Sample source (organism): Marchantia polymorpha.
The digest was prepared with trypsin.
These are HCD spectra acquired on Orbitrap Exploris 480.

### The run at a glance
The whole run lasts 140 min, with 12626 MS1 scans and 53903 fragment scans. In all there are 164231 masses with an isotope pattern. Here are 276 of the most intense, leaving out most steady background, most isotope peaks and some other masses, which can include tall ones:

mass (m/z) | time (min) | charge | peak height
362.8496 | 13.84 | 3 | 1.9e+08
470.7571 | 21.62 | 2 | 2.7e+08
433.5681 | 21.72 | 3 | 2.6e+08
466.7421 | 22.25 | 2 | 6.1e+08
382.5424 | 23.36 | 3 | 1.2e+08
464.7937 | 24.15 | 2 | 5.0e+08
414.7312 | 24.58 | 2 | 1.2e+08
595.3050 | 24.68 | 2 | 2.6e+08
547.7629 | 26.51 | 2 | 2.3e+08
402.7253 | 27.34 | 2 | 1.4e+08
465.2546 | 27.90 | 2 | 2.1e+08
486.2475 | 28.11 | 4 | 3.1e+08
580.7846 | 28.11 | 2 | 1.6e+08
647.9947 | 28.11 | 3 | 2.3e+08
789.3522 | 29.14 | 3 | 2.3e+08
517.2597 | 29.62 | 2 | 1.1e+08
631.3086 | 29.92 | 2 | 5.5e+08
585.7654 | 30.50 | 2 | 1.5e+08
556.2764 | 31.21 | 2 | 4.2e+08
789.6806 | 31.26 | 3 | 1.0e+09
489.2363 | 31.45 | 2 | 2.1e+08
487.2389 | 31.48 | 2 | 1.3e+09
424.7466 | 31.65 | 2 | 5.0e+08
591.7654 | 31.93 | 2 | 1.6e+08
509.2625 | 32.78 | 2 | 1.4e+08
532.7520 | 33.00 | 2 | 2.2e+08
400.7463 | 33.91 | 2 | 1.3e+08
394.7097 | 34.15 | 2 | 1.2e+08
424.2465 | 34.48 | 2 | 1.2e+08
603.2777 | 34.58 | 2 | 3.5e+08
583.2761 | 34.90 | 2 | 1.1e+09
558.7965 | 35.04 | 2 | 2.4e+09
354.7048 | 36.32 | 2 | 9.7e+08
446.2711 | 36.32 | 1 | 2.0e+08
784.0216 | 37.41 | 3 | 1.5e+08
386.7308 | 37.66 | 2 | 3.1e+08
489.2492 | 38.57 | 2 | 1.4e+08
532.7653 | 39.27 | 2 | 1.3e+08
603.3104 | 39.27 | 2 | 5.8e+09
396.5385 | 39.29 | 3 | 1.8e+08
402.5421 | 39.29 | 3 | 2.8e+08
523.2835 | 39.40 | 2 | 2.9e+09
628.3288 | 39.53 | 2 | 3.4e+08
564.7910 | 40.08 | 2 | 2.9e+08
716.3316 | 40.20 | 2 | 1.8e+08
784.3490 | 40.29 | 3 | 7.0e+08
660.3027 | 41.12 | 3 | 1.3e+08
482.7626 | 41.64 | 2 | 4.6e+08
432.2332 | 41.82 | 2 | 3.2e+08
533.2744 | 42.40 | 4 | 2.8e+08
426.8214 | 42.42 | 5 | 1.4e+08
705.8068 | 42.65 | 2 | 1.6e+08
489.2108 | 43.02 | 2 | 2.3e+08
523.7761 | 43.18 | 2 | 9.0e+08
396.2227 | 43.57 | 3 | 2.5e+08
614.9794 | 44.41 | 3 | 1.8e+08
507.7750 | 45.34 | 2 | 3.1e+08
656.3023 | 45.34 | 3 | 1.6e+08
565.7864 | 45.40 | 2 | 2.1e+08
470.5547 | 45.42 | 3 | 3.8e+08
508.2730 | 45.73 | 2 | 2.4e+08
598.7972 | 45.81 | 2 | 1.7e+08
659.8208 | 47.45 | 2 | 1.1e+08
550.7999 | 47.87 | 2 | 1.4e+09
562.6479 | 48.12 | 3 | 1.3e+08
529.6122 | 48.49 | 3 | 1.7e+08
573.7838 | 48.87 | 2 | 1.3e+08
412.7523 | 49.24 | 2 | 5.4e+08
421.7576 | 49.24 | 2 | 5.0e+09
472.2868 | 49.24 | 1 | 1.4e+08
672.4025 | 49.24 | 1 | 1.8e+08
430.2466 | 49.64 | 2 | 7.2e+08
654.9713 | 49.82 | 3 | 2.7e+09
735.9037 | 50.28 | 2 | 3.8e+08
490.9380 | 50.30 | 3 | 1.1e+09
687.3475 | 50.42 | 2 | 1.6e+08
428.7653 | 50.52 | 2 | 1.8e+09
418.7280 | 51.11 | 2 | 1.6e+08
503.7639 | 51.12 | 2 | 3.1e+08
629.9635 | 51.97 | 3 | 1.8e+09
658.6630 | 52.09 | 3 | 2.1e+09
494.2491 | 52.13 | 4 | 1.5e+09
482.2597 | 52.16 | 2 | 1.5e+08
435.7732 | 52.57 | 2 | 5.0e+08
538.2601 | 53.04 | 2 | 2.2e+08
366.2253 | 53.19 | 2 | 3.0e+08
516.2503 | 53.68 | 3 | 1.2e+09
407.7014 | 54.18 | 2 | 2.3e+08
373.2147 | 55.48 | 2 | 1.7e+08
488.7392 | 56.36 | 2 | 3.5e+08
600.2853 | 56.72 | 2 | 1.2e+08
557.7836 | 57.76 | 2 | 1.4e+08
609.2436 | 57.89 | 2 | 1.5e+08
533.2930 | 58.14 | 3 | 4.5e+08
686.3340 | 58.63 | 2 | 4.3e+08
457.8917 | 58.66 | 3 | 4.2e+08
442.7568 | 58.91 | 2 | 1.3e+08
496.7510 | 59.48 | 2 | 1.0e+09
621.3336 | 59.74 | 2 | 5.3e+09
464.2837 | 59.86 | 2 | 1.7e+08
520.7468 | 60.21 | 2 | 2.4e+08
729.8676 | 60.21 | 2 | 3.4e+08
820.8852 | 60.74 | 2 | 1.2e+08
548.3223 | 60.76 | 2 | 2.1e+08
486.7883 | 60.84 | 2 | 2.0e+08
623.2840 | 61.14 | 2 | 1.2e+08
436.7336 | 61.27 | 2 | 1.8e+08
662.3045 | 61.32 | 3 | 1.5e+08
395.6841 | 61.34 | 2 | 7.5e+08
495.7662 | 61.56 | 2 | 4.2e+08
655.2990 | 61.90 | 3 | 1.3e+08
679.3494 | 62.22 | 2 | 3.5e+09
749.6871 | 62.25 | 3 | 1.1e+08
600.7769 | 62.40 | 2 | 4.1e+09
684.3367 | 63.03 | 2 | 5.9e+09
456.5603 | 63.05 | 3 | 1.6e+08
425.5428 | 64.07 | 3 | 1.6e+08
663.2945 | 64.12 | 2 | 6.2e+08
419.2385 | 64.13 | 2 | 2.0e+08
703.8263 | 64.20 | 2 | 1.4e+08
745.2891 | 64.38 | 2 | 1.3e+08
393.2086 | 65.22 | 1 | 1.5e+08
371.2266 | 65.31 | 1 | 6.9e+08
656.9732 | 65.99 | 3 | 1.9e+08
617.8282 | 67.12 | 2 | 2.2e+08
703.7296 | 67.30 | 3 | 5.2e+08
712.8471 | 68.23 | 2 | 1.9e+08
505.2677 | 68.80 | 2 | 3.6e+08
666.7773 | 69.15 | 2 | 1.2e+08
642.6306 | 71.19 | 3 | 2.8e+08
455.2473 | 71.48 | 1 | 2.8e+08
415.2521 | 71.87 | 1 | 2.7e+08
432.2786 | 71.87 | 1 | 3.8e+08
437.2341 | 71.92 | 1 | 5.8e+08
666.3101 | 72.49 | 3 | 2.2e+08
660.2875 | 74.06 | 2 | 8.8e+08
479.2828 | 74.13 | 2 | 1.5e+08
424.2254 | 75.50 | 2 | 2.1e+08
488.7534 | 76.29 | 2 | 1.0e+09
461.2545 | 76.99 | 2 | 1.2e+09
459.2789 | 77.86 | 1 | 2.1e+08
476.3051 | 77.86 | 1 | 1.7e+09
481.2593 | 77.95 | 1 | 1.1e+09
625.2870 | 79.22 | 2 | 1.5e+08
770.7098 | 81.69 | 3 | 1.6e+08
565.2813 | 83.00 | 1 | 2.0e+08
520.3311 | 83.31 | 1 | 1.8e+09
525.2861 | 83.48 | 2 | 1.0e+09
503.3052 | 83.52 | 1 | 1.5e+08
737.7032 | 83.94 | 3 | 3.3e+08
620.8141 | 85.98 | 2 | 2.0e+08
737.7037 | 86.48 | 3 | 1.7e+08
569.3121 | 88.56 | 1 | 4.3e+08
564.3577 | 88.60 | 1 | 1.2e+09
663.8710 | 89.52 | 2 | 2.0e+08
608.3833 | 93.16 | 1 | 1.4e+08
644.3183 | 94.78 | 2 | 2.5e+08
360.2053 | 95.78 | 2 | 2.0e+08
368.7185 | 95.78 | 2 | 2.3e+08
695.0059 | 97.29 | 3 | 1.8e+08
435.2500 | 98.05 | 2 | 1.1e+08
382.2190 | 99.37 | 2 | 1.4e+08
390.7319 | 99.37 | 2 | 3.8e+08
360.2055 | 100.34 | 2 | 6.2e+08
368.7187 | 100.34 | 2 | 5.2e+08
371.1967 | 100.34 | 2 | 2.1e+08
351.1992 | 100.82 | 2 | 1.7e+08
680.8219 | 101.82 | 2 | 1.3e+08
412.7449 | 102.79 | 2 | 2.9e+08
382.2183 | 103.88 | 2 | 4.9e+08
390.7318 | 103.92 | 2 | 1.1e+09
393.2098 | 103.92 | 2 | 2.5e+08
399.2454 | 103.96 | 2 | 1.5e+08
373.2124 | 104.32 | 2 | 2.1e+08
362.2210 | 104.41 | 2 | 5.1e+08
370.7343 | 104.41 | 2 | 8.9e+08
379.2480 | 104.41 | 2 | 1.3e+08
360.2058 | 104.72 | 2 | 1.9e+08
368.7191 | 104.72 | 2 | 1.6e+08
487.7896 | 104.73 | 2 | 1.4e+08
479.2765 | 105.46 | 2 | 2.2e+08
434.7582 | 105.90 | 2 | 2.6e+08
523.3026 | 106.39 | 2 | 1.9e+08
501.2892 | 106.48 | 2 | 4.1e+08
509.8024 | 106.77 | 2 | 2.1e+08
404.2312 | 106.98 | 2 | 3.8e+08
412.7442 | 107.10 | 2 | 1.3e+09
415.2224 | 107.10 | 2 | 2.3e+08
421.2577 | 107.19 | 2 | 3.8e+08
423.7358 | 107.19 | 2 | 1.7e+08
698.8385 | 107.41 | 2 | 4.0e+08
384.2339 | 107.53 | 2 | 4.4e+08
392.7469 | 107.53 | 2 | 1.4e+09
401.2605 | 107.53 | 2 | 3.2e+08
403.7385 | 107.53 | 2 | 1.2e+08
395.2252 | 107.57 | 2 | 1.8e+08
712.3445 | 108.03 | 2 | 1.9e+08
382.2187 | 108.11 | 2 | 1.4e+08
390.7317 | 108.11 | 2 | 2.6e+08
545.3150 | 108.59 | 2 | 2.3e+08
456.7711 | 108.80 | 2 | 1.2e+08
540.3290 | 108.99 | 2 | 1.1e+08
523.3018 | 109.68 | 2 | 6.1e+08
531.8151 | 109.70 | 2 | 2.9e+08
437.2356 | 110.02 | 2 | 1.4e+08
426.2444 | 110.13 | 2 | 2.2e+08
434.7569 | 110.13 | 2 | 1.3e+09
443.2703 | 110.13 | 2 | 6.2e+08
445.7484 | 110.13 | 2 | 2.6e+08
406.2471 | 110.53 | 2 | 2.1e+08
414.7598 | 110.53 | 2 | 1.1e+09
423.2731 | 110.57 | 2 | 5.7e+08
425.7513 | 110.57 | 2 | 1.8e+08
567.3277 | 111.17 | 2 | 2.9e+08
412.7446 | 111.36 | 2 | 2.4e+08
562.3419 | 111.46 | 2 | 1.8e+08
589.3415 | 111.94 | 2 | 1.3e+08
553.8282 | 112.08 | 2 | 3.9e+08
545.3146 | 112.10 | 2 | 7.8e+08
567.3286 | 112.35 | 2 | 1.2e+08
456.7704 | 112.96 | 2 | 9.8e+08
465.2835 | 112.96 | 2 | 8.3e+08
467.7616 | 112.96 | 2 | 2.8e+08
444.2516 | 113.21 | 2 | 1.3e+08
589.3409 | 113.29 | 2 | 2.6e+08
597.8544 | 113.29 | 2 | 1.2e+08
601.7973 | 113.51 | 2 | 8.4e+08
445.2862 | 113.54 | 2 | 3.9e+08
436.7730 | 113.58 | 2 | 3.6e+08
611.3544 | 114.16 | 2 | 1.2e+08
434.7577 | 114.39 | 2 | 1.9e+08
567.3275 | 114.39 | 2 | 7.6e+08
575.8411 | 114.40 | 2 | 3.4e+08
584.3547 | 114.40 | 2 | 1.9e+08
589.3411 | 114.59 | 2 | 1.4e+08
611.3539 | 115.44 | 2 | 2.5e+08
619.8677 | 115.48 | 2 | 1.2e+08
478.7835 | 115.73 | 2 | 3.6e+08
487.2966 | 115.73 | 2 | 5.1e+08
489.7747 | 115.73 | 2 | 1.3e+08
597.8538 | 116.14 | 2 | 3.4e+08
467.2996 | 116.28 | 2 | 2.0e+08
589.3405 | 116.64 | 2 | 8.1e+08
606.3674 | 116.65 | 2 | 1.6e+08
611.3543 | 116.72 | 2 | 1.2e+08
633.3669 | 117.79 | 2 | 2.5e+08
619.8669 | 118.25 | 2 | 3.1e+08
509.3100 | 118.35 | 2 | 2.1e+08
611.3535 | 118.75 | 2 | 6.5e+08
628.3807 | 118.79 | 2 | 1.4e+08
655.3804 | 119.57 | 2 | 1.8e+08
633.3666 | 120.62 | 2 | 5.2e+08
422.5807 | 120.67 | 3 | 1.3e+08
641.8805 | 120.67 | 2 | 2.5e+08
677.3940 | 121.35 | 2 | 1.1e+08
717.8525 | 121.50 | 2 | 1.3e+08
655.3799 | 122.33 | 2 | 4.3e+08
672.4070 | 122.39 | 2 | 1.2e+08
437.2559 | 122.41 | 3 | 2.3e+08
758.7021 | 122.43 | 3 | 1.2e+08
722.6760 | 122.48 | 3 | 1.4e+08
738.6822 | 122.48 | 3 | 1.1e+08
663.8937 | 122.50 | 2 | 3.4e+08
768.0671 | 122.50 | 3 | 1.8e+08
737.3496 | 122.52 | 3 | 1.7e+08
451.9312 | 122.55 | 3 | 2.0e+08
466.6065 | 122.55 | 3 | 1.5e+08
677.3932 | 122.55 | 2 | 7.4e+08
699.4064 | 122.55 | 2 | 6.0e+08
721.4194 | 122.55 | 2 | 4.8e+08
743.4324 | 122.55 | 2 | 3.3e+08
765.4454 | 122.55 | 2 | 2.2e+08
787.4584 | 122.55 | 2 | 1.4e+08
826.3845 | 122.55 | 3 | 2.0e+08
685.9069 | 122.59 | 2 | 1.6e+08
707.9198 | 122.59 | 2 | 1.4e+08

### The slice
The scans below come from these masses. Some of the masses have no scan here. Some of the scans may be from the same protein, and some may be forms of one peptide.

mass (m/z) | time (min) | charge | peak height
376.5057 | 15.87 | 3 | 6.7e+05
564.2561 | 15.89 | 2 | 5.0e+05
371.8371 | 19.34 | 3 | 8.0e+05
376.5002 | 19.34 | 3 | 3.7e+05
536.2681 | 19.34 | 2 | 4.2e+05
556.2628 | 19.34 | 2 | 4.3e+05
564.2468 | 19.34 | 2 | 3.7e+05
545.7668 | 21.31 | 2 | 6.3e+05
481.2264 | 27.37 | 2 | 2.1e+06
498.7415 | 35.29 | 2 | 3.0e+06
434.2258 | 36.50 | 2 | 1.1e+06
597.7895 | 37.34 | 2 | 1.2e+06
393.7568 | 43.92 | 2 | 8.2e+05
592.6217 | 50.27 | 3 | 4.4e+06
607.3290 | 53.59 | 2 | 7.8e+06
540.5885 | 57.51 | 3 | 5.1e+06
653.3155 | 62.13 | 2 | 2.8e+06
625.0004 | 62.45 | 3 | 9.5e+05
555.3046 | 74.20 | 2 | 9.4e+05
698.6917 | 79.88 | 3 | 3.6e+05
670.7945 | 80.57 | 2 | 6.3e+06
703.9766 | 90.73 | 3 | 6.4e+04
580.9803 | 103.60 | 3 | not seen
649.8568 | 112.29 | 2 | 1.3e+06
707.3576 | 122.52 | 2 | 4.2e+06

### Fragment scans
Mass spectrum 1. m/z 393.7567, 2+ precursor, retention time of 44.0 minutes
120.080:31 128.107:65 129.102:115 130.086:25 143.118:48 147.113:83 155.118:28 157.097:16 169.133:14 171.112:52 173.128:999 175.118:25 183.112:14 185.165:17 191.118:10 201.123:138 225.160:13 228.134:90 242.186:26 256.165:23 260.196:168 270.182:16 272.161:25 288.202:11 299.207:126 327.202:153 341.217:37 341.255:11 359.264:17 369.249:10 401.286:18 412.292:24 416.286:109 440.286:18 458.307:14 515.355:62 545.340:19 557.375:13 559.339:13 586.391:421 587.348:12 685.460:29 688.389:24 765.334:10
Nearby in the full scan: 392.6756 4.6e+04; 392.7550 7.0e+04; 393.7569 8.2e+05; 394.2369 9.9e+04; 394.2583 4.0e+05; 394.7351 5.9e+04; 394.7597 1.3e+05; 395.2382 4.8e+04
Peak annotations: y1 at 147.113, y2 at 260.196, b2 at 242.186, b3 at 299.207, b4 at 412.292, y1-H2O at 129.102, y1-NH3 at 130.086, b2-NH3 at 225.160
Call: KIGLDLK
Probability correct: 55%
Next best: n/a

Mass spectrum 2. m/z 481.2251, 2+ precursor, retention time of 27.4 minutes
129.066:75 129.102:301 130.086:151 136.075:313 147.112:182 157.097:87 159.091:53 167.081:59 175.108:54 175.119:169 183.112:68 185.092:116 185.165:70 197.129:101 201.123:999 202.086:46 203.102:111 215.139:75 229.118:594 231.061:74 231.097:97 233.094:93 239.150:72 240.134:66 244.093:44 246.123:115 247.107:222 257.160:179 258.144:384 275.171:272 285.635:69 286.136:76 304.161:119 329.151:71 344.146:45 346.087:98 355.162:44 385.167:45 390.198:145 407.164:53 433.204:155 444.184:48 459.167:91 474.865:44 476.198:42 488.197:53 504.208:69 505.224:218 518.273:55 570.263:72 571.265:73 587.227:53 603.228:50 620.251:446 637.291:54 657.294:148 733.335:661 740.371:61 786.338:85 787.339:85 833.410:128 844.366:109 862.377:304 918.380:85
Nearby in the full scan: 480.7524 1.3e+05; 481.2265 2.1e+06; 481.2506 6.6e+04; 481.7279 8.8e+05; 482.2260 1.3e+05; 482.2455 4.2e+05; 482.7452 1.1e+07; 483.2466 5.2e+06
Peak annotations: y1 at 147.112, y2 at 275.171, y3 at 390.198, y4 at 505.224, y5 at 620.251, y6 at 733.335, y7 at 862.377, b2 at 229.118, y1-H2O at 129.102, y1-NH3 at 130.086, y2-H2O at 257.160, y2-NH3 at 258.144, y4-NH3 at 488.197, y5-NH3 at 603.228, y7-H2O at 844.366, a2 at 201.123, internal DD at 231.061, internal DQ at 244.093, internal IDD at 344.146, internal DDD at 346.087
Call: VEIDDDQK
Probability correct: 99%
Next best: n/a
Probable second peptide in the scan: QYTEMESHEER [z=3] - y1 at 175.119, y2 at 304.161, y3 at 433.204, y4 at 570.263, y5 at 657.294, y6 at 786.338

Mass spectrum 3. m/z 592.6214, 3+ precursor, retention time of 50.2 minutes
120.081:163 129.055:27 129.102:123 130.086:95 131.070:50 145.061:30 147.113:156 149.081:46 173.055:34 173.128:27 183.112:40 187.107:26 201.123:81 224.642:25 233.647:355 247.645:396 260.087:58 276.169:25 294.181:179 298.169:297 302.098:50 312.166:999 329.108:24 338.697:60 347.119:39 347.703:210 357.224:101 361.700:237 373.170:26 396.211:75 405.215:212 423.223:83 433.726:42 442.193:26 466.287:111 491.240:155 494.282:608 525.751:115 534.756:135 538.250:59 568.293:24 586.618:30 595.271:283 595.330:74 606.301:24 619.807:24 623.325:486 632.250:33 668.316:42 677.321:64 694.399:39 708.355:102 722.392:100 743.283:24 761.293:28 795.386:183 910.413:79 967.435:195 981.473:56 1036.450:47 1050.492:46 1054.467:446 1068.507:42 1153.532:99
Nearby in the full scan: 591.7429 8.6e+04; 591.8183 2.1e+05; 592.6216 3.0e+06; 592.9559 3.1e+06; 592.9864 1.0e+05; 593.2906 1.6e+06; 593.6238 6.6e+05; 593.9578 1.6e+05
Peak annotations: y1 at 147.113, y2 at 294.181, y3 at 423.223, y4 at 538.250, y5 at 595.271, y6 at 708.355, y7 at 795.386, y8 at 910.413, y9 at 967.435, y10 at 1054.467, y11 at 1153.532, b3 at 357.224, b4 at 494.282, b4++ at 247.645, b5 at 623.325, b5++ at 312.166, b6 at 722.392, b6++ at 361.700, b7++ at 405.215, b8++ at 433.726, b9 at 981.473, b9++ at 491.240, b10 at 1068.507, b10++ at 534.756, b12++ at 619.807, b13++ at 677.321, y1-H2O at 129.102, y1-NH3 at 130.086, y2-H2O at 276.169, y10-H2O at 1036.450, b5-NH3 at 606.301, b7-H2O++ at 396.211, b10-H2O at 1050.492, b10-H2O++ at 525.751, b13-H2O++ at 668.316, a4 at 466.287, a5 at 595.330, a6 at 694.399, precursor-H2O+++ at 586.618, internal SG at 145.061, internal GD at 173.055, internal LS-CO at 173.128, internal LS-H2O at 183.112, internal VS at 187.107, internal LS at 201.123, internal SGD at 260.087, internal GDE at 302.098, internal SGDS at 347.119, internal EVSG at 373.170, imm F at 120.081
Call: RLSHEVSGDSLGDEFK
Probability correct: 99%
Next best: n/a

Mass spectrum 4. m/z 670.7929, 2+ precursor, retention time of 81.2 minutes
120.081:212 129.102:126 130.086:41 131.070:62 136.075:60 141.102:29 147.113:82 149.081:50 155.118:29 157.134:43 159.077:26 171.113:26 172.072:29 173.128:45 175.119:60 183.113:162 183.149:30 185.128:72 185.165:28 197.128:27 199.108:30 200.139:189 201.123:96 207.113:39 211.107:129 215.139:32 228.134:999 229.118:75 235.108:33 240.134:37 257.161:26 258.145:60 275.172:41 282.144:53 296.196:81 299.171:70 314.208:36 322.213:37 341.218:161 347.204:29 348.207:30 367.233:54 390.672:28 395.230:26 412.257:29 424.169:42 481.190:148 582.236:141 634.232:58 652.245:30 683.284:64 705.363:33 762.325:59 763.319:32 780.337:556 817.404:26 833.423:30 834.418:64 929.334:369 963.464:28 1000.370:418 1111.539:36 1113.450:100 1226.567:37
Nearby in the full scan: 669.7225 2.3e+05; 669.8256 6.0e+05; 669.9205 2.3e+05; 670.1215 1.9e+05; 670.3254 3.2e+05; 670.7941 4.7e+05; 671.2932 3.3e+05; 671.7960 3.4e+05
Peak annotations: y1 at 147.113, y2 at 275.172, y3 at 424.169, y4 at 481.190, y5 at 582.236, y6 at 683.284, y7 at 780.337, y7++ at 390.672, y8 at 929.334, y9 at 1000.370, y10 at 1113.450, b2 at 228.134, b3 at 341.218, b4 at 412.257, y1-H2O at 129.102, y1-NH3 at 130.086, y2-H2O at 257.161, y2-NH3 at 258.145, y7-H2O at 762.325, b2-NH3 at 211.107, b4-NH3 at 395.230, a2 at 200.139, internal IA-CO at 157.134, internal TG at 159.077, internal PT-CO at 171.113, internal IA at 185.128, internal PT at 199.108, internal NIA at 299.171, internal PTTGC[Methylthio]Q at 634.232
Call: LNIAC[Methylthio]PTTGC[Methylthio]QK
Probability correct: 99%
Next best: n/a

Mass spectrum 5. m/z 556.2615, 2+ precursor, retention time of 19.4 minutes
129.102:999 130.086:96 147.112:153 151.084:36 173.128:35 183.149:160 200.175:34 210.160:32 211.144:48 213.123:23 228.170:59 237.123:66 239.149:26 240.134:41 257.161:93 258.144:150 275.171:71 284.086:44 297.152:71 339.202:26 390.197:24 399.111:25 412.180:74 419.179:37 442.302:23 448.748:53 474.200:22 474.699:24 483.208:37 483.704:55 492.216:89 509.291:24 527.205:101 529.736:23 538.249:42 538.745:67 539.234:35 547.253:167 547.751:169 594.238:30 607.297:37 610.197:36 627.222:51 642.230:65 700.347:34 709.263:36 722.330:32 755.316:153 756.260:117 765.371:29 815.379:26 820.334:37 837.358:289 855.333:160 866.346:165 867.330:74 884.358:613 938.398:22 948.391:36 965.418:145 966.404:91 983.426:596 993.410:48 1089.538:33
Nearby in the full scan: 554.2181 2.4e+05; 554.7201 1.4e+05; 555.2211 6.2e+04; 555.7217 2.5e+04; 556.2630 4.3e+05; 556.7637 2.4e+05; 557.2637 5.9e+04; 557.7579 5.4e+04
Peak annotations: y1 at 147.112, y2 at 275.171, y3 at 412.180, y4 at 527.205, y5 at 642.230, y6 at 755.316, y7 at 884.358, y8 at 983.426, y8++ at 492.216, b2 at 228.170, b6 at 700.347, b7 at 837.358, b7++ at 419.179, b8 at 965.418, b8++ at 483.208, y1-H2O at 129.102, y1-NH3 at 130.086, y2-H2O at 257.161, y2-NH3 at 258.144, y7-H2O at 866.346, y7-NH3 at 867.330, y8-NH3 at 966.404, y8-NH3++ at 483.704, b2-H2O at 210.160, b2-NH3 at 211.144, b3-H2O at 339.202, b7-NH3 at 820.334, b8-NH3 at 948.391, b8-H2O++ at 474.200, b8-NH3++ at 474.699, a2 at 200.175, precursor-H2O++ at 547.253, precursor-NH3++ at 547.751
Call: KVEIDDDQK with a sodium ion in place of a proton (+21.982 Da); the site is not settled
Probability correct: 90%
Next best: n/a

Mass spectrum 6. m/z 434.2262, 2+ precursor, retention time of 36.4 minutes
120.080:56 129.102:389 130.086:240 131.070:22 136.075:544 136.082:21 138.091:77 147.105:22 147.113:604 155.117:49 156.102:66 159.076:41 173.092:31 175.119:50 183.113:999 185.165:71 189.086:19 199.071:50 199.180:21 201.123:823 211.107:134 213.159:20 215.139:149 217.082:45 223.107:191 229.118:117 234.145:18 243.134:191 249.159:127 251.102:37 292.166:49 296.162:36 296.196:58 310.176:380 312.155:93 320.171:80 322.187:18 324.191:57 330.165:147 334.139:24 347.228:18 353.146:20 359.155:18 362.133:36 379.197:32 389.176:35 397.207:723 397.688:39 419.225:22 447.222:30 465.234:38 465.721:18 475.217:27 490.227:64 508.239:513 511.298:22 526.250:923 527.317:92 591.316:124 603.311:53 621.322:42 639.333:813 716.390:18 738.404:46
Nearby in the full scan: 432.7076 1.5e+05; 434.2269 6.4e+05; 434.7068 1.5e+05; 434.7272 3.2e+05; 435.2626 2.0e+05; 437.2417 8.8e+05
Peak annotations: y1 at 147.113, y2 at 310.176, y3 at 397.207, y4 at 526.250, y5 at 639.333, y5++ at 320.171, y6 at 738.404, b2 at 229.118, y1-H2O at 129.102, y1-NH3 at 130.086, y2-H2O at 292.166, y3-H2O at 379.197, y4-H2O at 508.239, y5-H2O at 621.322, b2-H2O at 211.107, b3-H2O at 324.191, a2 at 201.123, internal VI-CO at 185.165, internal ES-CO at 189.086, internal ES-H2O at 199.071, internal VI at 213.159, internal IE-CO at 215.139, internal ES at 217.082, internal SY-CO at 223.107, internal IE at 243.134, internal SY at 251.102, internal IES-H2O at 312.155, internal IES at 330.165, imm Y at 136.075
Call: EVIESYK
Probability correct: 99%
Next best: n/a

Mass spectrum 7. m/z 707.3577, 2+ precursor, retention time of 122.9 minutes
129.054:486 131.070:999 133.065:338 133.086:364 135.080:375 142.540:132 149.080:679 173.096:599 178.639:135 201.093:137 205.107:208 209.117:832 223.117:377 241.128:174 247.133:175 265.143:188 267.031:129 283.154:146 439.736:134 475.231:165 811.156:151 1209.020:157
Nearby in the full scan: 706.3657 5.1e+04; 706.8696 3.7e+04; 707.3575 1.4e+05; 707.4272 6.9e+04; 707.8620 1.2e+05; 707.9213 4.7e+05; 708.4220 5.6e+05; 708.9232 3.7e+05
Peak annotations: none made
Call: no peptide assigned

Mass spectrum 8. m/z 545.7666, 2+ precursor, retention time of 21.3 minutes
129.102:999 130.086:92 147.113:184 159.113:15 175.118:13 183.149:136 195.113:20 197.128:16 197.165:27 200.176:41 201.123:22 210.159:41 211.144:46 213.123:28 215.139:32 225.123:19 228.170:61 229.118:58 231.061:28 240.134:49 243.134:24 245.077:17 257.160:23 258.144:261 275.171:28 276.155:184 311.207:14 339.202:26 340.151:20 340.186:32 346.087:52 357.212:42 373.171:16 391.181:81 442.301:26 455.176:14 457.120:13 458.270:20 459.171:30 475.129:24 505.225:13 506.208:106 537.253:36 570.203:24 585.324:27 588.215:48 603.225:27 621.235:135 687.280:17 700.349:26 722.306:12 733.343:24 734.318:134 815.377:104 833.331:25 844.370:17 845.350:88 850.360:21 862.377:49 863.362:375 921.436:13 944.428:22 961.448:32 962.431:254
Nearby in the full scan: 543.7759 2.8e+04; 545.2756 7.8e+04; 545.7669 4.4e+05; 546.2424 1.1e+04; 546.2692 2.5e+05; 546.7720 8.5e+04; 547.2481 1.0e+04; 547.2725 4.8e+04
Against scan 5, this peptide measures about 20.99 Da lighter. Recurring here: that scan's b2, b6 and y1. Shifted by that mass: that scan's b8 to 944.428, y3 to 391.181, y4 to 506.208, y5 to 621.235, y6 to 734.318.
Peak annotations: y1 at 147.113, y2 at 276.155, y3 at 391.181, y4 at 506.208, y5 at 621.235, y6 at 734.318, y7 at 863.362, y8 at 962.431, b2 at 228.170, b3 at 357.212, b5 at 585.324, b6 at 700.349, b7 at 815.377, b8 at 944.428, y1-H2O at 129.102, y1-NH3 at 130.086, y2-H2O at 258.144, y3-H2O at 373.171, y5-H2O at 603.225, y7-H2O at 845.350, b2-H2O at 210.159, b2-NH3 at 211.144, b3-H2O at 339.202, b3-NH3 at 340.186, a2 at 200.176, precursor-NH3++ at 537.253, internal VE-CO at 201.123, internal EI-CO at 215.139, internal EI-H2O at 225.123, internal VE at 229.118, internal DD at 231.061, internal EI at 243.134, internal DQ[Deamidated] at 245.077, internal DDD at 346.087, internal IDDD at 459.171, internal DDDQ[Deamidated] at 475.129
Call: KVEIDDDQ[Deamidated]K
Probability correct: 99%
Next best: n/a

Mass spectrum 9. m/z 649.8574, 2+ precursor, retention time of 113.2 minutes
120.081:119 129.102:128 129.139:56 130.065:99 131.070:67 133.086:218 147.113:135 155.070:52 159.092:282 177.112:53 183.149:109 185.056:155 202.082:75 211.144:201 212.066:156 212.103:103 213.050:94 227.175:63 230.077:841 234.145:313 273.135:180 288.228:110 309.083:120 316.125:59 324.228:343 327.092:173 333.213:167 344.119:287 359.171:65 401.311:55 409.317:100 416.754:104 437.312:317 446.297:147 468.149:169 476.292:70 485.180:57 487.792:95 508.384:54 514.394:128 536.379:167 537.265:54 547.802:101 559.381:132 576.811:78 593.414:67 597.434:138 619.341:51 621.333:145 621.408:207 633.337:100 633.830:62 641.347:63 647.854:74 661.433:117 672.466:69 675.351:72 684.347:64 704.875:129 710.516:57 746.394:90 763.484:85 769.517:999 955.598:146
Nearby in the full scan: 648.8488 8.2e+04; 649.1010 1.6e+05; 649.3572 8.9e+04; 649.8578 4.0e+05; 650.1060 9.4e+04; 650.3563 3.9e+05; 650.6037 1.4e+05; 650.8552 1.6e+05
Peak annotations: y1 at 147.113, y2 at 234.145, y3 at 333.213, y4 at 446.297, y5 at 559.381, y6 at 672.466, y7 at 769.517, y8 at 955.598, b2 at 230.077, b3 at 344.119, y1-H2O at 129.102, b2-H2O at 212.066, b2-NH3 at 213.050, b3-NH3 at 327.092, a2 at 202.082, a3 at 316.125, precursor-NH3++ at 641.347, internal PL-CO at 183.149, internal PL at 211.144, internal LL at 227.175, internal PLL at 324.228, internal PLLL at 437.312, internal PLLLV at 536.379, imm W at 159.092
Call: DNNWPLLLVSK
Probability correct: 99%
Next best: n/a

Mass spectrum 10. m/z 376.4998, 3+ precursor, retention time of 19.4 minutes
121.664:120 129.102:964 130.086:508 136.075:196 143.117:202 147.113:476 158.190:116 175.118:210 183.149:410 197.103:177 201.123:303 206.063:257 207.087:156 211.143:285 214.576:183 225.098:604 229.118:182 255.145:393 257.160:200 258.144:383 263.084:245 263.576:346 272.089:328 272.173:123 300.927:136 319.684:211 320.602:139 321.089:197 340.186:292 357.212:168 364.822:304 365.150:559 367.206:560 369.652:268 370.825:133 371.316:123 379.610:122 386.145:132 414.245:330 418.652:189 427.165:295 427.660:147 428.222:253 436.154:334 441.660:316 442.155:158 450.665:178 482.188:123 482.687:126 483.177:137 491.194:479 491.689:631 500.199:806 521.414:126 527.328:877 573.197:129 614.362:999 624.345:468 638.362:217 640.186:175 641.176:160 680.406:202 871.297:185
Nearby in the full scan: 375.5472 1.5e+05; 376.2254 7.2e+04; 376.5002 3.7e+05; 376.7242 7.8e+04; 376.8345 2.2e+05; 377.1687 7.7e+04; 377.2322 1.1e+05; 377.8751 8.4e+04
Against scan 5, the neutral mass is about 15.97 Da heavier. Shared peaks include that scan's y1. Shifted by that mass, divided by the ion's charge: scan 5's b7++ to 427.165, b8++ to 491.194, y8++ to 500.199.
Peak annotations: y1 at 147.113, y3++ at 214.576, y4++ at 272.089, y6++ at 386.145, y7++ at 450.665, y8++ at 500.199, b3 at 357.212, b7++ at 427.165, b8++ at 491.194, y1-H2O at 129.102, y1-NH3 at 130.086, y2-H2O at 257.160, y2-NH3 at 258.144, y3-NH3++ at 206.063, y4-H2O++ at 263.084, y4-NH3++ at 263.576, y5-H2O at 640.186, y5-NH3 at 641.176, y5-NH3++ at 321.089, y7-H2O++ at 441.660, y7-NH3++ at 442.155, y8-NH3++ at 491.689, b2-NH3 at 211.143, b3-NH3 at 340.186, b7-NH3++ at 418.652, b8-H2O++ at 482.188, precursor-NH3+++ at 370.825, internal VE-CO at 201.123, internal VE at 229.118, b8-H2O++ 13C at 482.687
Call: KVEIDDDQK and a calcium ion in place of two protons (+37.947 Da), position not fixed by the fragments
Probability correct: 90%
Next best: n/a

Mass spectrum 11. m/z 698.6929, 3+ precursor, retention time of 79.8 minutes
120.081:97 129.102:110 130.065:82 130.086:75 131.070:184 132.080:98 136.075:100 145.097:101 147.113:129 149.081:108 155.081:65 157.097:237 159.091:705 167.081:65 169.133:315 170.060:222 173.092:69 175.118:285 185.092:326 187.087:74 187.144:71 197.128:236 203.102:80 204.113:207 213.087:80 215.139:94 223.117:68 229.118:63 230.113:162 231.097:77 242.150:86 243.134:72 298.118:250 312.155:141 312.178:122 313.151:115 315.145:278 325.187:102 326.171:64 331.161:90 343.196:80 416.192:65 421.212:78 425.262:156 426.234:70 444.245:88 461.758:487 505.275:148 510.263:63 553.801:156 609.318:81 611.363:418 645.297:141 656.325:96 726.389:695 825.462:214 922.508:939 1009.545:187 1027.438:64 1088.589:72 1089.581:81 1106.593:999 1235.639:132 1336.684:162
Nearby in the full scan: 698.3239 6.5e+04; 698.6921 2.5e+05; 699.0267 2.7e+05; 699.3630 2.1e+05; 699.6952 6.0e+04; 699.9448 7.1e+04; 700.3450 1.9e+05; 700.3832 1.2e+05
Peak annotations: y1 at 175.118, y2 at 312.178, y3 at 425.262, y5 at 611.363, y6 at 726.389, y7 at 825.462, y8 at 922.508, y8++ at 461.758, y9 at 1009.545, y9++ at 505.275, y10 at 1106.593, y10++ at 553.801, y11 at 1235.639, y12 at 1336.684, b2 at 315.145, b3 at 416.192, b5 at 645.297, y10-H2O at 1088.589, y11-H2O++ at 609.318, b2-NH3 at 298.118, internal PS-CO at 157.097, internal PS-H2O at 167.081, internal PV-CO at 169.133, internal PS at 185.092, internal LT-CO at 187.144, internal PV at 197.128, internal TT at 203.102, internal TE-H2O at 213.087, internal LT at 215.139, internal QT at 230.113, internal TE at 231.097, internal QL at 242.150, internal PVD at 312.155, internal QTT-H2O at 313.151, internal TQL-H2O at 325.187, internal QTT at 331.161, internal TQL at 343.196, internal TTQL at 444.245, imm W at 159.091
Call: WQTTQLTEPSPVDSVIHR
Probability correct: 99%
Next best: n/a

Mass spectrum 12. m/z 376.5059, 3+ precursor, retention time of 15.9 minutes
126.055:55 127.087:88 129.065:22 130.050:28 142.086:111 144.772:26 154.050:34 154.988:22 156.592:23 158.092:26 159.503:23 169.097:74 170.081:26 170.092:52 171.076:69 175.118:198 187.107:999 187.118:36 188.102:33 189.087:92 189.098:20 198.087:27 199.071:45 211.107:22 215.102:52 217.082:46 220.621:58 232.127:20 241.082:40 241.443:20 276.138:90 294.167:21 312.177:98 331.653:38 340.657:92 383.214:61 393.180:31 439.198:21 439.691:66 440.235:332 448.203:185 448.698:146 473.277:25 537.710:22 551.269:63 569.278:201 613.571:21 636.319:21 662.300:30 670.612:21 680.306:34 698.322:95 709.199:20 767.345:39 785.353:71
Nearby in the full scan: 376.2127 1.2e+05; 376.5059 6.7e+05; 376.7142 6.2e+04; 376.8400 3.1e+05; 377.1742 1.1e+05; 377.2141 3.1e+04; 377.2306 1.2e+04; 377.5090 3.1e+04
Peak annotations: y1 at 175.118, y2 at 312.177, y2++ at 156.592, y3 at 383.214, y4 at 440.235, y4++ at 220.621, y5 at 569.278, y6 at 698.322, y7 at 785.353, y7++ at 393.180, b2 at 215.102, y1-NH3 at 158.092, y2-H2O at 294.167, y5-H2O at 551.269, y5-H2O++ at 276.138, y6-H2O at 680.306, y6-H2O++ at 340.657, y7-H2O at 767.345, y8-H2O++ at 448.203, y8-NH3++ at 448.698, a2 at 187.107, internal GA at 129.065, internal SE-CO at 189.087, internal SE-H2O at 199.071, internal SE at 217.082
Call: DVQSEEGAHR
Probability correct: 99%
Next best: n/a

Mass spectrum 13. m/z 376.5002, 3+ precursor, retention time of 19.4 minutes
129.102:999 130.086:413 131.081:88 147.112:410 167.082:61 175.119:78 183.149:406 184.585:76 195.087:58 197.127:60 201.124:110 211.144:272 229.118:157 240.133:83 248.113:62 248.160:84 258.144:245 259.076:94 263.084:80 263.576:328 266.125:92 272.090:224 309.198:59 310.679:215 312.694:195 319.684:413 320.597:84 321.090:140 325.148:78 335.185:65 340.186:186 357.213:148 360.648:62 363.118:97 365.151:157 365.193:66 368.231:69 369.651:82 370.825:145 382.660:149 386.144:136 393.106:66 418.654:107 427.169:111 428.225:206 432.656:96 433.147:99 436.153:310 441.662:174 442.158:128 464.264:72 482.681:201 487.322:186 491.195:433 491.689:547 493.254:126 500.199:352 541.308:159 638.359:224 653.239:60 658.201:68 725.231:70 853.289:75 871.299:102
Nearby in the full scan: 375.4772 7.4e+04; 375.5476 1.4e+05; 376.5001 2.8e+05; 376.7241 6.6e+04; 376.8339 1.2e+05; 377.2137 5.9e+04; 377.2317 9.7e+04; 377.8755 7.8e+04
The same precursor as scan 10 and at about the same time. A modification may sit on another residue here, which would move the fragments between the two sites. Shared peaks include scan 10's b3, b7++, b8++, y1, y4++, y6++ and y8++.
Peak annotations: y1 at 147.112, y4++ at 272.090, y5 at 658.201, y6++ at 386.144, y8++ at 500.199, b3 at 357.213, b6++ at 369.651, b7++ at 427.169, b8++ at 491.195, y1-H2O at 129.102, y1-NH3 at 130.086, y2-NH3 at 258.144, y4-H2O++ at 263.084, y4-NH3++ at 263.576, y5-H2O++ at 320.597, y5-NH3++ at 321.090, y7-H2O++ at 441.662, y8-NH3++ at 491.689, b2-NH3 at 211.144, b3-NH3 at 340.186, b6-H2O++ at 360.648, b7-NH3++ at 418.654, b8-NH3++ at 482.681, precursor-NH3+++ at 370.825, internal VE-CO at 201.124, internal VE at 229.118
Call: KVEIDDDQK and a calcium ion in place of two protons (+37.947 Da), position not fixed by the fragments
Probability correct: 90%
Next best: n/a

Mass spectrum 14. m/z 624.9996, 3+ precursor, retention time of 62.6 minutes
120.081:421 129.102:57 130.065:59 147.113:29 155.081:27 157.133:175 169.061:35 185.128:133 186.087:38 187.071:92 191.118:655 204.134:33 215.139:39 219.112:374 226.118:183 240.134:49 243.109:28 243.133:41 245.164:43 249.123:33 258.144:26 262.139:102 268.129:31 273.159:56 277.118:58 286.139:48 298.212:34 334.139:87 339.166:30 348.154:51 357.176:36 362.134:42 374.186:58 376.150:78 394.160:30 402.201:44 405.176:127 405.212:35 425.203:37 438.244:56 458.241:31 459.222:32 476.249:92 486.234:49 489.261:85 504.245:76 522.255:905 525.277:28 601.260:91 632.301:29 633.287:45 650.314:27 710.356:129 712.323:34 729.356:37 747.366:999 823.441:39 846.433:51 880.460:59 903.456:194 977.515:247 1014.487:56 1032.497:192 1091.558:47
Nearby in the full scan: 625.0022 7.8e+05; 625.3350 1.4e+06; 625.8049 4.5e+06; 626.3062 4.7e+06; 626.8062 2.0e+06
Peak annotations: y1 at 147.113, y2 at 204.134, y4 at 438.244, y5 at 525.277, y7 at 710.356, y8 at 823.441, y9 at 880.460, y10 at 977.515, y10++ at 489.261, y11 at 1091.558, b2 at 185.128, b3 at 298.212, y1-H2O at 129.102, a2 at 157.133
Call: ALLEGQGLNPGLGQSPHGK
Probability correct: 99%
Next best: n/a
Probable second peptide in the scan: AFEGVPQPYDK [z=2] - b2 at 219.112, y2 at 262.139, b3 at 348.154, b4 at 405.176, y3 at 425.203, b5 at 504.245, y4 at 522.255, y5 at 650.314, b7 at 729.356, y6 at 747.366, y7 at 846.433, y8 at 903.456, y9 at 1032.497

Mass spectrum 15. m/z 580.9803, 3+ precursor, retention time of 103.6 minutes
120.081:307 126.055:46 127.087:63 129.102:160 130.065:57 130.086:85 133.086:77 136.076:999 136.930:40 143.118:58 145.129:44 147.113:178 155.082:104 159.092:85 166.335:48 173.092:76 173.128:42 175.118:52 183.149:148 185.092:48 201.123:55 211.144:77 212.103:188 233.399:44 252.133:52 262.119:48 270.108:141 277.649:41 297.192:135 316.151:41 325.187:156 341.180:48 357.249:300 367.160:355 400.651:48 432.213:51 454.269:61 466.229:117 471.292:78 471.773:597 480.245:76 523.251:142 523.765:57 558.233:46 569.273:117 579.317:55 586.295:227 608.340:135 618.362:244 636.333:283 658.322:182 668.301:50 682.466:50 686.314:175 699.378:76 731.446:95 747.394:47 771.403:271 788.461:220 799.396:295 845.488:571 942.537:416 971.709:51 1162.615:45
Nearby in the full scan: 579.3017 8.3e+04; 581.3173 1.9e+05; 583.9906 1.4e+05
Peak annotations: y1 at 147.113, y3 at 357.249, y4 at 471.292, y5 at 618.362, y6 at 731.446, y7 at 788.461, y8 at 845.488, y9 at 942.537, y9++ at 471.773, y11 at 1162.615, b2 at 211.144, b5 at 480.245, b6 at 579.317, b7 at 636.333, b8 at 799.396, y1-H2O at 129.102, y1-NH3 at 130.086, y4-NH3 at 454.269, a2 at 183.149, a7 at 608.340, a8 at 771.403, internal PG-CO at 127.087, internal PG at 155.082, internal NP at 212.103, internal PPG at 252.133, internal FN at 262.119, internal PGD at 270.108, internal NPL at 325.187, internal PPGD at 367.160, internal PPGDV at 466.229, internal PPGDVG at 523.251, internal PGGIFN at 586.295, imm F at 120.081, imm Y at 136.076
Call: LPPGDVGYPGGIFNPLK
Probability correct: 99%
Next best: n/a

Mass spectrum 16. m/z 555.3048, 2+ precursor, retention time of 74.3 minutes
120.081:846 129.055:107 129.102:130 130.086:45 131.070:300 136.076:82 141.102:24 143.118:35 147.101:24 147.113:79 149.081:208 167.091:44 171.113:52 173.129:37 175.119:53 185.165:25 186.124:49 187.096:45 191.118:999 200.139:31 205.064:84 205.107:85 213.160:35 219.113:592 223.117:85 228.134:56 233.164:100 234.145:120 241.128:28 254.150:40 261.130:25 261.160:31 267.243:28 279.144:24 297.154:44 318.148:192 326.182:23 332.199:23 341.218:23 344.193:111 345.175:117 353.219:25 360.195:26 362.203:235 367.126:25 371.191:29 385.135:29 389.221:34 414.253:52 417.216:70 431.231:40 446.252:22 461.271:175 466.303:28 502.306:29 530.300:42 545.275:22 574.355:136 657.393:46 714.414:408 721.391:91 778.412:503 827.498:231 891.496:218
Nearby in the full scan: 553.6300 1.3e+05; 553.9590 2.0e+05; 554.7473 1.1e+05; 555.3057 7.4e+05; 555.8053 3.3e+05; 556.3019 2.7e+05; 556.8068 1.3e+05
Peak annotations: y1 at 147.113, y2 at 234.145, y3 at 362.203, y4 at 461.271, y5 at 574.355, y6 at 721.391, y7 at 778.412, y8 at 891.496, y8++ at 446.252, b2 at 219.113, b3 at 332.199, b4 at 389.221, y1-H2O at 129.102, y1-NH3 at 130.086, y3-H2O at 344.193, y3-NH3 at 345.175, y6-CH4SO at 657.393, y7-CH4SO at 714.414, y8-CH4SO at 827.498, y8-CH4SO++ at 414.253, a2 at 191.118, internal LG-CO at 143.118, internal LG at 171.113, internal LV-CO at 185.165, internal VQ-CO at 200.139, internal GM[Oxidation] at 205.064, internal LV at 213.160, internal VQ at 228.134, internal FL-CO at 233.164, internal FL at 261.160, internal LGM[Oxidation] at 318.148, internal LVQ at 341.218, internal M[Oxidation]LV at 360.195, internal GM[Oxidation]LV at 417.216, internal LGM[Oxidation]L at 431.231, imm F at 120.081
Call: AFLGM[Oxidation]LVQSK
Probability correct: 99%
Next best: n/a

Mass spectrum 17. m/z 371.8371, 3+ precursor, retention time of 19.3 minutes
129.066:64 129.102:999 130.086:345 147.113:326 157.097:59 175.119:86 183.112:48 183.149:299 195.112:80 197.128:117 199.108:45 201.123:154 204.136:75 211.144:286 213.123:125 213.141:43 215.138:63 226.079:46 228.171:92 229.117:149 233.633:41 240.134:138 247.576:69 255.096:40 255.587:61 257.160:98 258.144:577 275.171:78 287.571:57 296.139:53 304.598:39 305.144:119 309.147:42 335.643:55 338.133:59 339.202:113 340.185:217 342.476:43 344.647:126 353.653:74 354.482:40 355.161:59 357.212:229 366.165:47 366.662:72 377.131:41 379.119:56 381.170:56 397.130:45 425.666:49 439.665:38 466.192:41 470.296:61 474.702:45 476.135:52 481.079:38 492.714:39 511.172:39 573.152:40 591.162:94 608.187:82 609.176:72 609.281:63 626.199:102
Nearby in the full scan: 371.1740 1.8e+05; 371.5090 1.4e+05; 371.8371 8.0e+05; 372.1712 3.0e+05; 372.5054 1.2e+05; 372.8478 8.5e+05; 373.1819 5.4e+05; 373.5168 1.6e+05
Against scan 5, the neutral mass is about 1.98 Da heavier. Shared peaks include that scan's b2, y1 and y2.
Peak annotations: y1 at 147.113, y2 at 275.171, b2 at 228.171, b3 at 357.212, b4 at 470.296, b5 at 609.281, b5++ at 305.144, y1-H2O at 129.102, y1-NH3 at 130.086, y2-H2O at 257.160, y2-NH3 at 258.144, y5-H2O at 626.199, b2-NH3 at 211.144, b3-H2O at 339.202, b3-NH3 at 340.185, b5-H2O++ at 296.139, b6-H2O++ at 353.653, precursor-NH3+++ at 366.165
Call: KVEIDDDQK, carrying an aluminium ion in place of three protons (+23.958 Da) at an undetermined site
Probability correct: 90%
Next best: n/a

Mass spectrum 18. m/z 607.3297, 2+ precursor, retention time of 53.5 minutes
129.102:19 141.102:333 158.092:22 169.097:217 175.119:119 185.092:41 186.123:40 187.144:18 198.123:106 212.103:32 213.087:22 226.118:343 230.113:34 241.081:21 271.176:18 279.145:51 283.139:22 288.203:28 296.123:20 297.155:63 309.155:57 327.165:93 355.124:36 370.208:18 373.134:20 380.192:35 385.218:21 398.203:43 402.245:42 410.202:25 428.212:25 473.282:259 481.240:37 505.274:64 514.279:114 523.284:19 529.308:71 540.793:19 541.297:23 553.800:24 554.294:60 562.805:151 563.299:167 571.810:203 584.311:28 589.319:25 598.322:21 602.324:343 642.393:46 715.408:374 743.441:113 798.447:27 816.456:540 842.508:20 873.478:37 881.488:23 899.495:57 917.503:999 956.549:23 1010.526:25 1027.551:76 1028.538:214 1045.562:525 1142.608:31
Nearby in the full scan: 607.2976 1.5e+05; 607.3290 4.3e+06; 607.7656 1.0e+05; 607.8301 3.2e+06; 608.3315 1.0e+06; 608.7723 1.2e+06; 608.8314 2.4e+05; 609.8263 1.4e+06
Peak annotations: y1 at 175.119, y2 at 288.203, y3 at 402.245, y4 at 473.282, y5 at 602.324, y6 at 715.408, y7 at 816.456, y8 at 917.503, y9 at 1045.562, y9++ at 523.284, y10 at 1142.608, y10++ at 571.810, b2 at 169.097, b3 at 297.155, b4 at 398.203, y1-NH3 at 158.092, y2-NH3 at 271.176, y3-NH3 at 385.218, y5-H2O at 584.311, y7-H2O at 798.447, y8-H2O at 899.495, y9-H2O at 1027.551, y9-NH3 at 1028.538, y9-H2O++ at 514.279, y10-H2O++ at 562.805, y10-NH3++ at 563.299, b3-H2O at 279.145, b4-H2O at 380.192, b5-H2O at 481.240, a2 at 141.102, a4 at 370.208, precursor-H2O++ at 598.322, internal PQ-CO at 198.123, internal QT-H2O at 212.103, internal PQ at 226.118, internal QT at 230.113, internal PQT-H2O at 309.155, internal PQT at 327.165, internal PQTT at 428.212, internal PQTTL at 541.297
Call: APQTTLEANLR
Probability correct: 99%
Next best: n/a
Probable second peptide in the scan: EENVTLGPTVR [z=2] - b3 at 373.134, y5 at 529.308, y6 at 642.393, y7 at 743.441, y8 at 842.508, y9 at 956.549

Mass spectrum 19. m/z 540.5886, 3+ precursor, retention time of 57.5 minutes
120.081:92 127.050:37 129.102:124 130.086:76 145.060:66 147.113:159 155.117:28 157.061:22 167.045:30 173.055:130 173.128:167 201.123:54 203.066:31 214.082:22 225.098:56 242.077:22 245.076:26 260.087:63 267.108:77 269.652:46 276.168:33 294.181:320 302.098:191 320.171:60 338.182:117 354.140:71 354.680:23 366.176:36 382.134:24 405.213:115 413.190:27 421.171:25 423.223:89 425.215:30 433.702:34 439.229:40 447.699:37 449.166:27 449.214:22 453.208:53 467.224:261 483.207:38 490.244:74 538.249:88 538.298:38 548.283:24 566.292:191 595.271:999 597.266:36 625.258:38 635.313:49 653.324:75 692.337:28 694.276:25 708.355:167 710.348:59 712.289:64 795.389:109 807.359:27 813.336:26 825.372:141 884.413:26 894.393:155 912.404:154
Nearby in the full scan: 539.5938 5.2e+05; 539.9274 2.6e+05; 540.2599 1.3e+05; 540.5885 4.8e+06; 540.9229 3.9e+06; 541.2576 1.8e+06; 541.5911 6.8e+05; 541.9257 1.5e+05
Compared with scan 3, the neutral mass is about 156.10 Da lighter. The peaks in common include scan 3's y1, y2, y3, y4, y5, y6 and y7. Shifted by that mass: scan 3's b3 to 201.123 (b2 here), b4 to 338.182 (b3 here), b5 to 467.224 (b4 here), b6 to 566.292 (b5 here), b9 to 825.372 (b8 here).
Peak annotations: y1 at 147.113, y2 at 294.181, y3 at 423.223, y4 at 538.249, y5 at 595.271, y6 at 708.355, y6++ at 354.680, y7 at 795.389, b2 at 201.123, b3 at 338.182, b4 at 467.224, b5 at 566.292, b6 at 653.324, b7 at 710.348, b8 at 825.372, b8++ at 413.190, b9 at 912.404, y1-H2O at 129.102, y1-NH3 at 130.086, y2-H2O at 276.168, y3-H2O at 405.213, b3-H2O at 320.171, b4-H2O at 449.214, b5-H2O at 548.283, b6-H2O at 635.313, b7-H2O at 692.337, b8-H2O at 807.359, b9-H2O at 894.393, b9-H2O++ at 447.699, a2 at 173.128, a4 at 439.229, a5 at 538.298, a9 at 884.413, internal SG-H2O at 127.050, internal SG at 145.060, internal GD at 173.055, internal DS at 203.066, internal SH at 225.098, internal SGD-H2O at 242.077, internal DE at 245.076, internal SGD at 260.087, internal HE at 267.108, internal GDE at 302.098, internal SHE at 354.140, internal HEV at 366.176, internal GDEF at 449.166, internal SHEV at 453.208, imm F at 120.081
Call: LSHEVSGDSLGDEFK
Probability correct: 99%
Next best: n/a

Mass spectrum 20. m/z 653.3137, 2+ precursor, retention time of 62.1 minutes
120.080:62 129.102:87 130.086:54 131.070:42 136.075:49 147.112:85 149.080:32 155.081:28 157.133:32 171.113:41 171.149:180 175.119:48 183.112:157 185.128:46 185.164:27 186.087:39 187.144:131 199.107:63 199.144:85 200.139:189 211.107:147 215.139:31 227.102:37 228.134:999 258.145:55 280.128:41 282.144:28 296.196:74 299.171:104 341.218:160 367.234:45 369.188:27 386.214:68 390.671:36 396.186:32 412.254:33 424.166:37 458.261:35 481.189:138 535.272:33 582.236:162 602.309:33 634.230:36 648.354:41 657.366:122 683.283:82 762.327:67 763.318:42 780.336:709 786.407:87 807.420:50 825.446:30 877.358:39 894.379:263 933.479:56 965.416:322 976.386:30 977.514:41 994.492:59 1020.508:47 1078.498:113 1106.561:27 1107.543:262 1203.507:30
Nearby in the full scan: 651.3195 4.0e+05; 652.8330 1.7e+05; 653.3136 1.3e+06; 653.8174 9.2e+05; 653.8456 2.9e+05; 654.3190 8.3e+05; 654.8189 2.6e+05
Peak annotations: y1 at 147.112, y3 at 424.166, y4 at 481.189, y5 at 582.236, y6 at 683.283, y7 at 780.336, y7++ at 390.671, y8 at 894.379, y9 at 965.416, y10 at 1078.498, b2 at 228.134, b3 at 341.218, b4 at 412.254, b8 at 825.446, y1-H2O at 129.102, y1-NH3 at 130.086, y2-NH3 at 258.145, y7-H2O at 762.327, y8-NH3 at 877.358, b2-NH3 at 211.107, a2 at 200.139, internal IA-CO at 157.133, internal PT-CO at 171.113, internal IA at 185.128, internal AN at 186.087, internal PT at 199.107, internal NIA at 299.171, internal PTTGC[Methylthio]Q at 634.230
Call: LNIANPTTGC[Methylthio]QK
Probability correct: 99%
Next best: n/a

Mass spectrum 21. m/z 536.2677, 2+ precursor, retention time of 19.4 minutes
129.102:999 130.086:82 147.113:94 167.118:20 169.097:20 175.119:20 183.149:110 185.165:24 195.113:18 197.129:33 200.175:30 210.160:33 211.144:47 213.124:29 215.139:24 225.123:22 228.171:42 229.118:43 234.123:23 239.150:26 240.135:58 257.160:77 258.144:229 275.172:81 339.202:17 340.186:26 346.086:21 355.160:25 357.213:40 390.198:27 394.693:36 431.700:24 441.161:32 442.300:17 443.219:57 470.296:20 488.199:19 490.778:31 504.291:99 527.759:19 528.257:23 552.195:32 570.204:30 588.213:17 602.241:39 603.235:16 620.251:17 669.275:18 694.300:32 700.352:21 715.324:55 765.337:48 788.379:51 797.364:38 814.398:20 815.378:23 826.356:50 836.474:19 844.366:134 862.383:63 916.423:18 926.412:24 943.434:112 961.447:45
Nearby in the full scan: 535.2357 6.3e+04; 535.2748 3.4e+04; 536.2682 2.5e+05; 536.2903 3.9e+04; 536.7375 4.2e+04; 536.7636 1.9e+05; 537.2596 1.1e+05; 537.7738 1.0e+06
Peak annotations: y1 at 147.113, y2 at 275.172, y5 at 602.241, y6 at 715.324, y7 at 844.366, y8 at 943.434, b2 at 228.171, b3 at 357.213, b4 at 470.296, b6 at 700.352, b7 at 797.364, y1-H2O at 129.102, y1-NH3 at 130.086, y2-H2O at 257.160, y2-NH3 at 258.144, y3-NH3 at 355.160, y7-H2O at 826.356, y8-NH3 at 926.412, b2-H2O at 210.160, b2-NH3 at 211.144, b3-H2O at 339.202, b3-NH3 at 340.186, a2 at 200.175, a4 at 442.300, precursor-NH3++ at 527.759, internal IDDD[Dehydrated] at 441.161, precursor-NH3++ 13C at 528.257
Call: KVEIDDD[Dehydrated]QK
Probability correct: 40%
Next best: KVEID[Dehydrated]DDQK (35%); KVEIDD[Dehydrated]DQK (10%)

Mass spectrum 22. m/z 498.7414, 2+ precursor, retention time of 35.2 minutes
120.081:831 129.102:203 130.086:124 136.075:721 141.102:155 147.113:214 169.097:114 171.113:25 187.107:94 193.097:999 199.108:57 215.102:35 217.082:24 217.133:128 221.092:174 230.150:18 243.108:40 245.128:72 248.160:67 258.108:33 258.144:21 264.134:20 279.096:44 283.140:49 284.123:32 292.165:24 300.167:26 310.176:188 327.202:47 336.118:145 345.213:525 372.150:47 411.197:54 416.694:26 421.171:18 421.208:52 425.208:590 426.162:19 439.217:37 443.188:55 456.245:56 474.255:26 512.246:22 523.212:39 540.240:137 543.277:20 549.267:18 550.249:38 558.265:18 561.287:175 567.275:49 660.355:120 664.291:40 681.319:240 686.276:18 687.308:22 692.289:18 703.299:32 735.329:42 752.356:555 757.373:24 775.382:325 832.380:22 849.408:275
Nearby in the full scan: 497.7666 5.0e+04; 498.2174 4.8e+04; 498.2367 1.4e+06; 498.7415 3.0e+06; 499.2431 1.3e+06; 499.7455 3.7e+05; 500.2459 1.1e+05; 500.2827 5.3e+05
Peak annotations: y1 at 147.113, y2 at 310.176, y3 at 439.217, y4 at 567.275, y5 at 681.319, y6 at 752.356, y7 at 849.408, y7++ at 425.208, b2 at 245.128, b5 at 558.265, b6 at 687.308, y1-H2O at 129.102, y1-NH3 at 130.086, y2-H2O at 292.165, y3-H2O at 421.208, y4-H2O at 549.267, y4-NH3 at 550.249, y5-NH3 at 664.291, y6-NH3 at 735.329, y7-NH3 at 832.380, y7-NH3++ at 416.694, a2 at 217.133, internal PA-CO at 141.102, internal PA at 169.097, internal NQ at 243.108, internal QE at 258.108, internal PAN at 283.140, internal NQE at 372.150, internal PANQ at 411.197, internal QEY at 421.171, internal ANQE at 443.188, internal PANQE at 540.240, internal PANQEY at 703.299, imm F at 120.081, imm Y at 136.075
Call: FPANQEYK
Probability correct: 99%
Next best: n/a

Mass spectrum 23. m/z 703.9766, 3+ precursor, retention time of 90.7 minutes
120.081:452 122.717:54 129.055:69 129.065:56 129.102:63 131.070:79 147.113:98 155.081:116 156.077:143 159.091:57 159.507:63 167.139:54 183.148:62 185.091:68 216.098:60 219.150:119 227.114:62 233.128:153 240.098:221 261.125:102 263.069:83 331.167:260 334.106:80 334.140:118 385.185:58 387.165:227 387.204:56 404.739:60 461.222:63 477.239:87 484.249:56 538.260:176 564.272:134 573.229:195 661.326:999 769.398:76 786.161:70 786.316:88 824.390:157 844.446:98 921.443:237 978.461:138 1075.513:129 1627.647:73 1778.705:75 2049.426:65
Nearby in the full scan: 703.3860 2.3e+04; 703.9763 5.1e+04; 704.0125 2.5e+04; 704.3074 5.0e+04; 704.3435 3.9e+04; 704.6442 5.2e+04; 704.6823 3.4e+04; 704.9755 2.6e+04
Peak annotations: y4 at 477.239, y5 at 564.272, y6 at 661.326, y6++ at 331.167, y7 at 824.390, y8 at 921.443, y8++ at 461.222, y9 at 978.461, y10 at 1075.513, y10++ at 538.260, b2 at 240.098, b3 at 387.165, b5 at 573.229, internal PG at 155.081, internal SP at 185.091, internal SQ at 216.098, internal M[Oxidation]L at 261.125, internal DM[Oxidation] at 263.069, internal ADM[Oxidation] at 334.106, internal FAD at 334.140, imm F at 120.081
Call: [Gln->pyro-Glu]-QQFADM[Oxidation]LDSPGPYPSSSQR
Probability correct: 99%
Next best: n/a

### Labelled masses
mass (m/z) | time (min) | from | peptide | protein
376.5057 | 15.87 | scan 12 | DVQSEEGAHR | CG-1 domain-containing protein (A0A176WCI9)
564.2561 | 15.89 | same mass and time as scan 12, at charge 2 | DVQSEEGAHR | CG-1 domain-containing protein (A0A176WCI9)
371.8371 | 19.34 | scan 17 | KVEIDDDQK and an aluminium ion in place of three protons (+23.958 Da), position not fixed by the fragments | 40S ribosomal protein S6 (A0A176VUQ7)
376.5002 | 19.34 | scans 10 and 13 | KVEIDDDQK with a calcium ion in place of two protons (+37.947 Da); the site is not settled | 40S ribosomal protein S6 (A0A176VUQ7)
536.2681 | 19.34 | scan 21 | KVEIDDD[Dehydrated]QK (site uncertain) | 40S ribosomal protein S6 (A0A176VUQ7)
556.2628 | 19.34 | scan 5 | KVEIDDDQK with a sodium ion in place of a proton (+21.982 Da) (unlocalised) | 40S ribosomal protein S6 (A0A176VUQ7)
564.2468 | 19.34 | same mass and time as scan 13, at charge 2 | KVEIDDDQK plus a calcium ion in place of two protons (+37.947 Da), site not determined | 40S ribosomal protein S6 (A0A176VUQ7)
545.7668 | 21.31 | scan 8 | KVEIDDDQ[Deamidated]K | 40S ribosomal protein S6 (A0A176VUQ7)
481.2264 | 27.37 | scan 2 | VEIDDDQK | 40S ribosomal protein S6 (A0A176VUQ7)
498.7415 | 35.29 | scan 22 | FPANQEYK | Chlorophyll a-b binding protein, chloroplastic (A0A176W1W6)
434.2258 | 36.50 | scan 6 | EVIESYK | CG-1 domain-containing protein (A0A176WCI9)
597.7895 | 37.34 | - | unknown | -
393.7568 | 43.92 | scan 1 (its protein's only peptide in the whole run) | KIGLDLK (uncertain) | Chalcone synthase (A0A176VDH0), if the peptide is right (rests on one peptide)
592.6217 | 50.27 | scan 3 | RLSHEVSGDSLGDEFK | 40S ribosomal protein S6 (A0A176VUQ7)
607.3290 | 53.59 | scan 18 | APQTTLEANLR | CG-1 domain-containing protein (A0A176WCI9)
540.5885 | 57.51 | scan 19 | LSHEVSGDSLGDEFK | 40S ribosomal protein S6 (A0A176VUQ7)
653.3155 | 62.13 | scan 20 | LNIANPTTGC[Methylthio]QK | a variant or close relative of 40S ribosomal protein S6 (A0A176VUQ7)
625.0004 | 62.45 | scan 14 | ALLEGQGLNPGLGQSPHGK | CG-1 domain-containing protein (A0A176WCI9)
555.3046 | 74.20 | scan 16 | AFLGM[Oxidation]LVQSK | Chlorophyll a-b binding protein, chloroplastic (A0A176W1W6)
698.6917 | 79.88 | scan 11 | WQTTQLTEPSPVDSVIHR | CG-1 domain-containing protein (A0A176WCI9)
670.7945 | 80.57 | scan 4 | LNIAC[Methylthio]PTTGC[Methylthio]QK | 40S ribosomal protein S6 (A0A176VUQ7)
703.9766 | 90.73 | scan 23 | [Gln->pyro-Glu]-QQFADM[Oxidation]LDSPGPYPSSSQR | CG-1 domain-containing protein (A0A176WCI9)
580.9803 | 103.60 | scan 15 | LPPGDVGYPGGIFNPLK | Chlorophyll a-b binding protein, chloroplastic (A0A176W1W6)
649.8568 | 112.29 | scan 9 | DNNWPLLLVSK | Coatomer subunit alpha (A0A176WJ72)
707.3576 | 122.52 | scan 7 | unknown | -

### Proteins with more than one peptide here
- Scans 2, 3, 4, 5, 8, 10, 13, 17, 19, 20 and 21: 6 peptides of 40S ribosomal protein S6 (AXG93_4316s1390, A0A176VUQ7) or of its close relatives.
- Scans 6, 11, 12, 14, 18 and 23: 6 peptides of CG-1 domain-containing protein (AXG93_3016s1380, A0A176WCI9). These scans cover residues 323-341, 400-418, 445-455, 477-494 and 616-632 of its 1257 residues.
- Scans 15, 16 and 22: 3 peptides of Chlorophyll a-b binding protein, chloroplastic (AXG93_1440s1100, A0A176W1W6). These scans cover residues 175-199 and 212-221 of its 249 residues.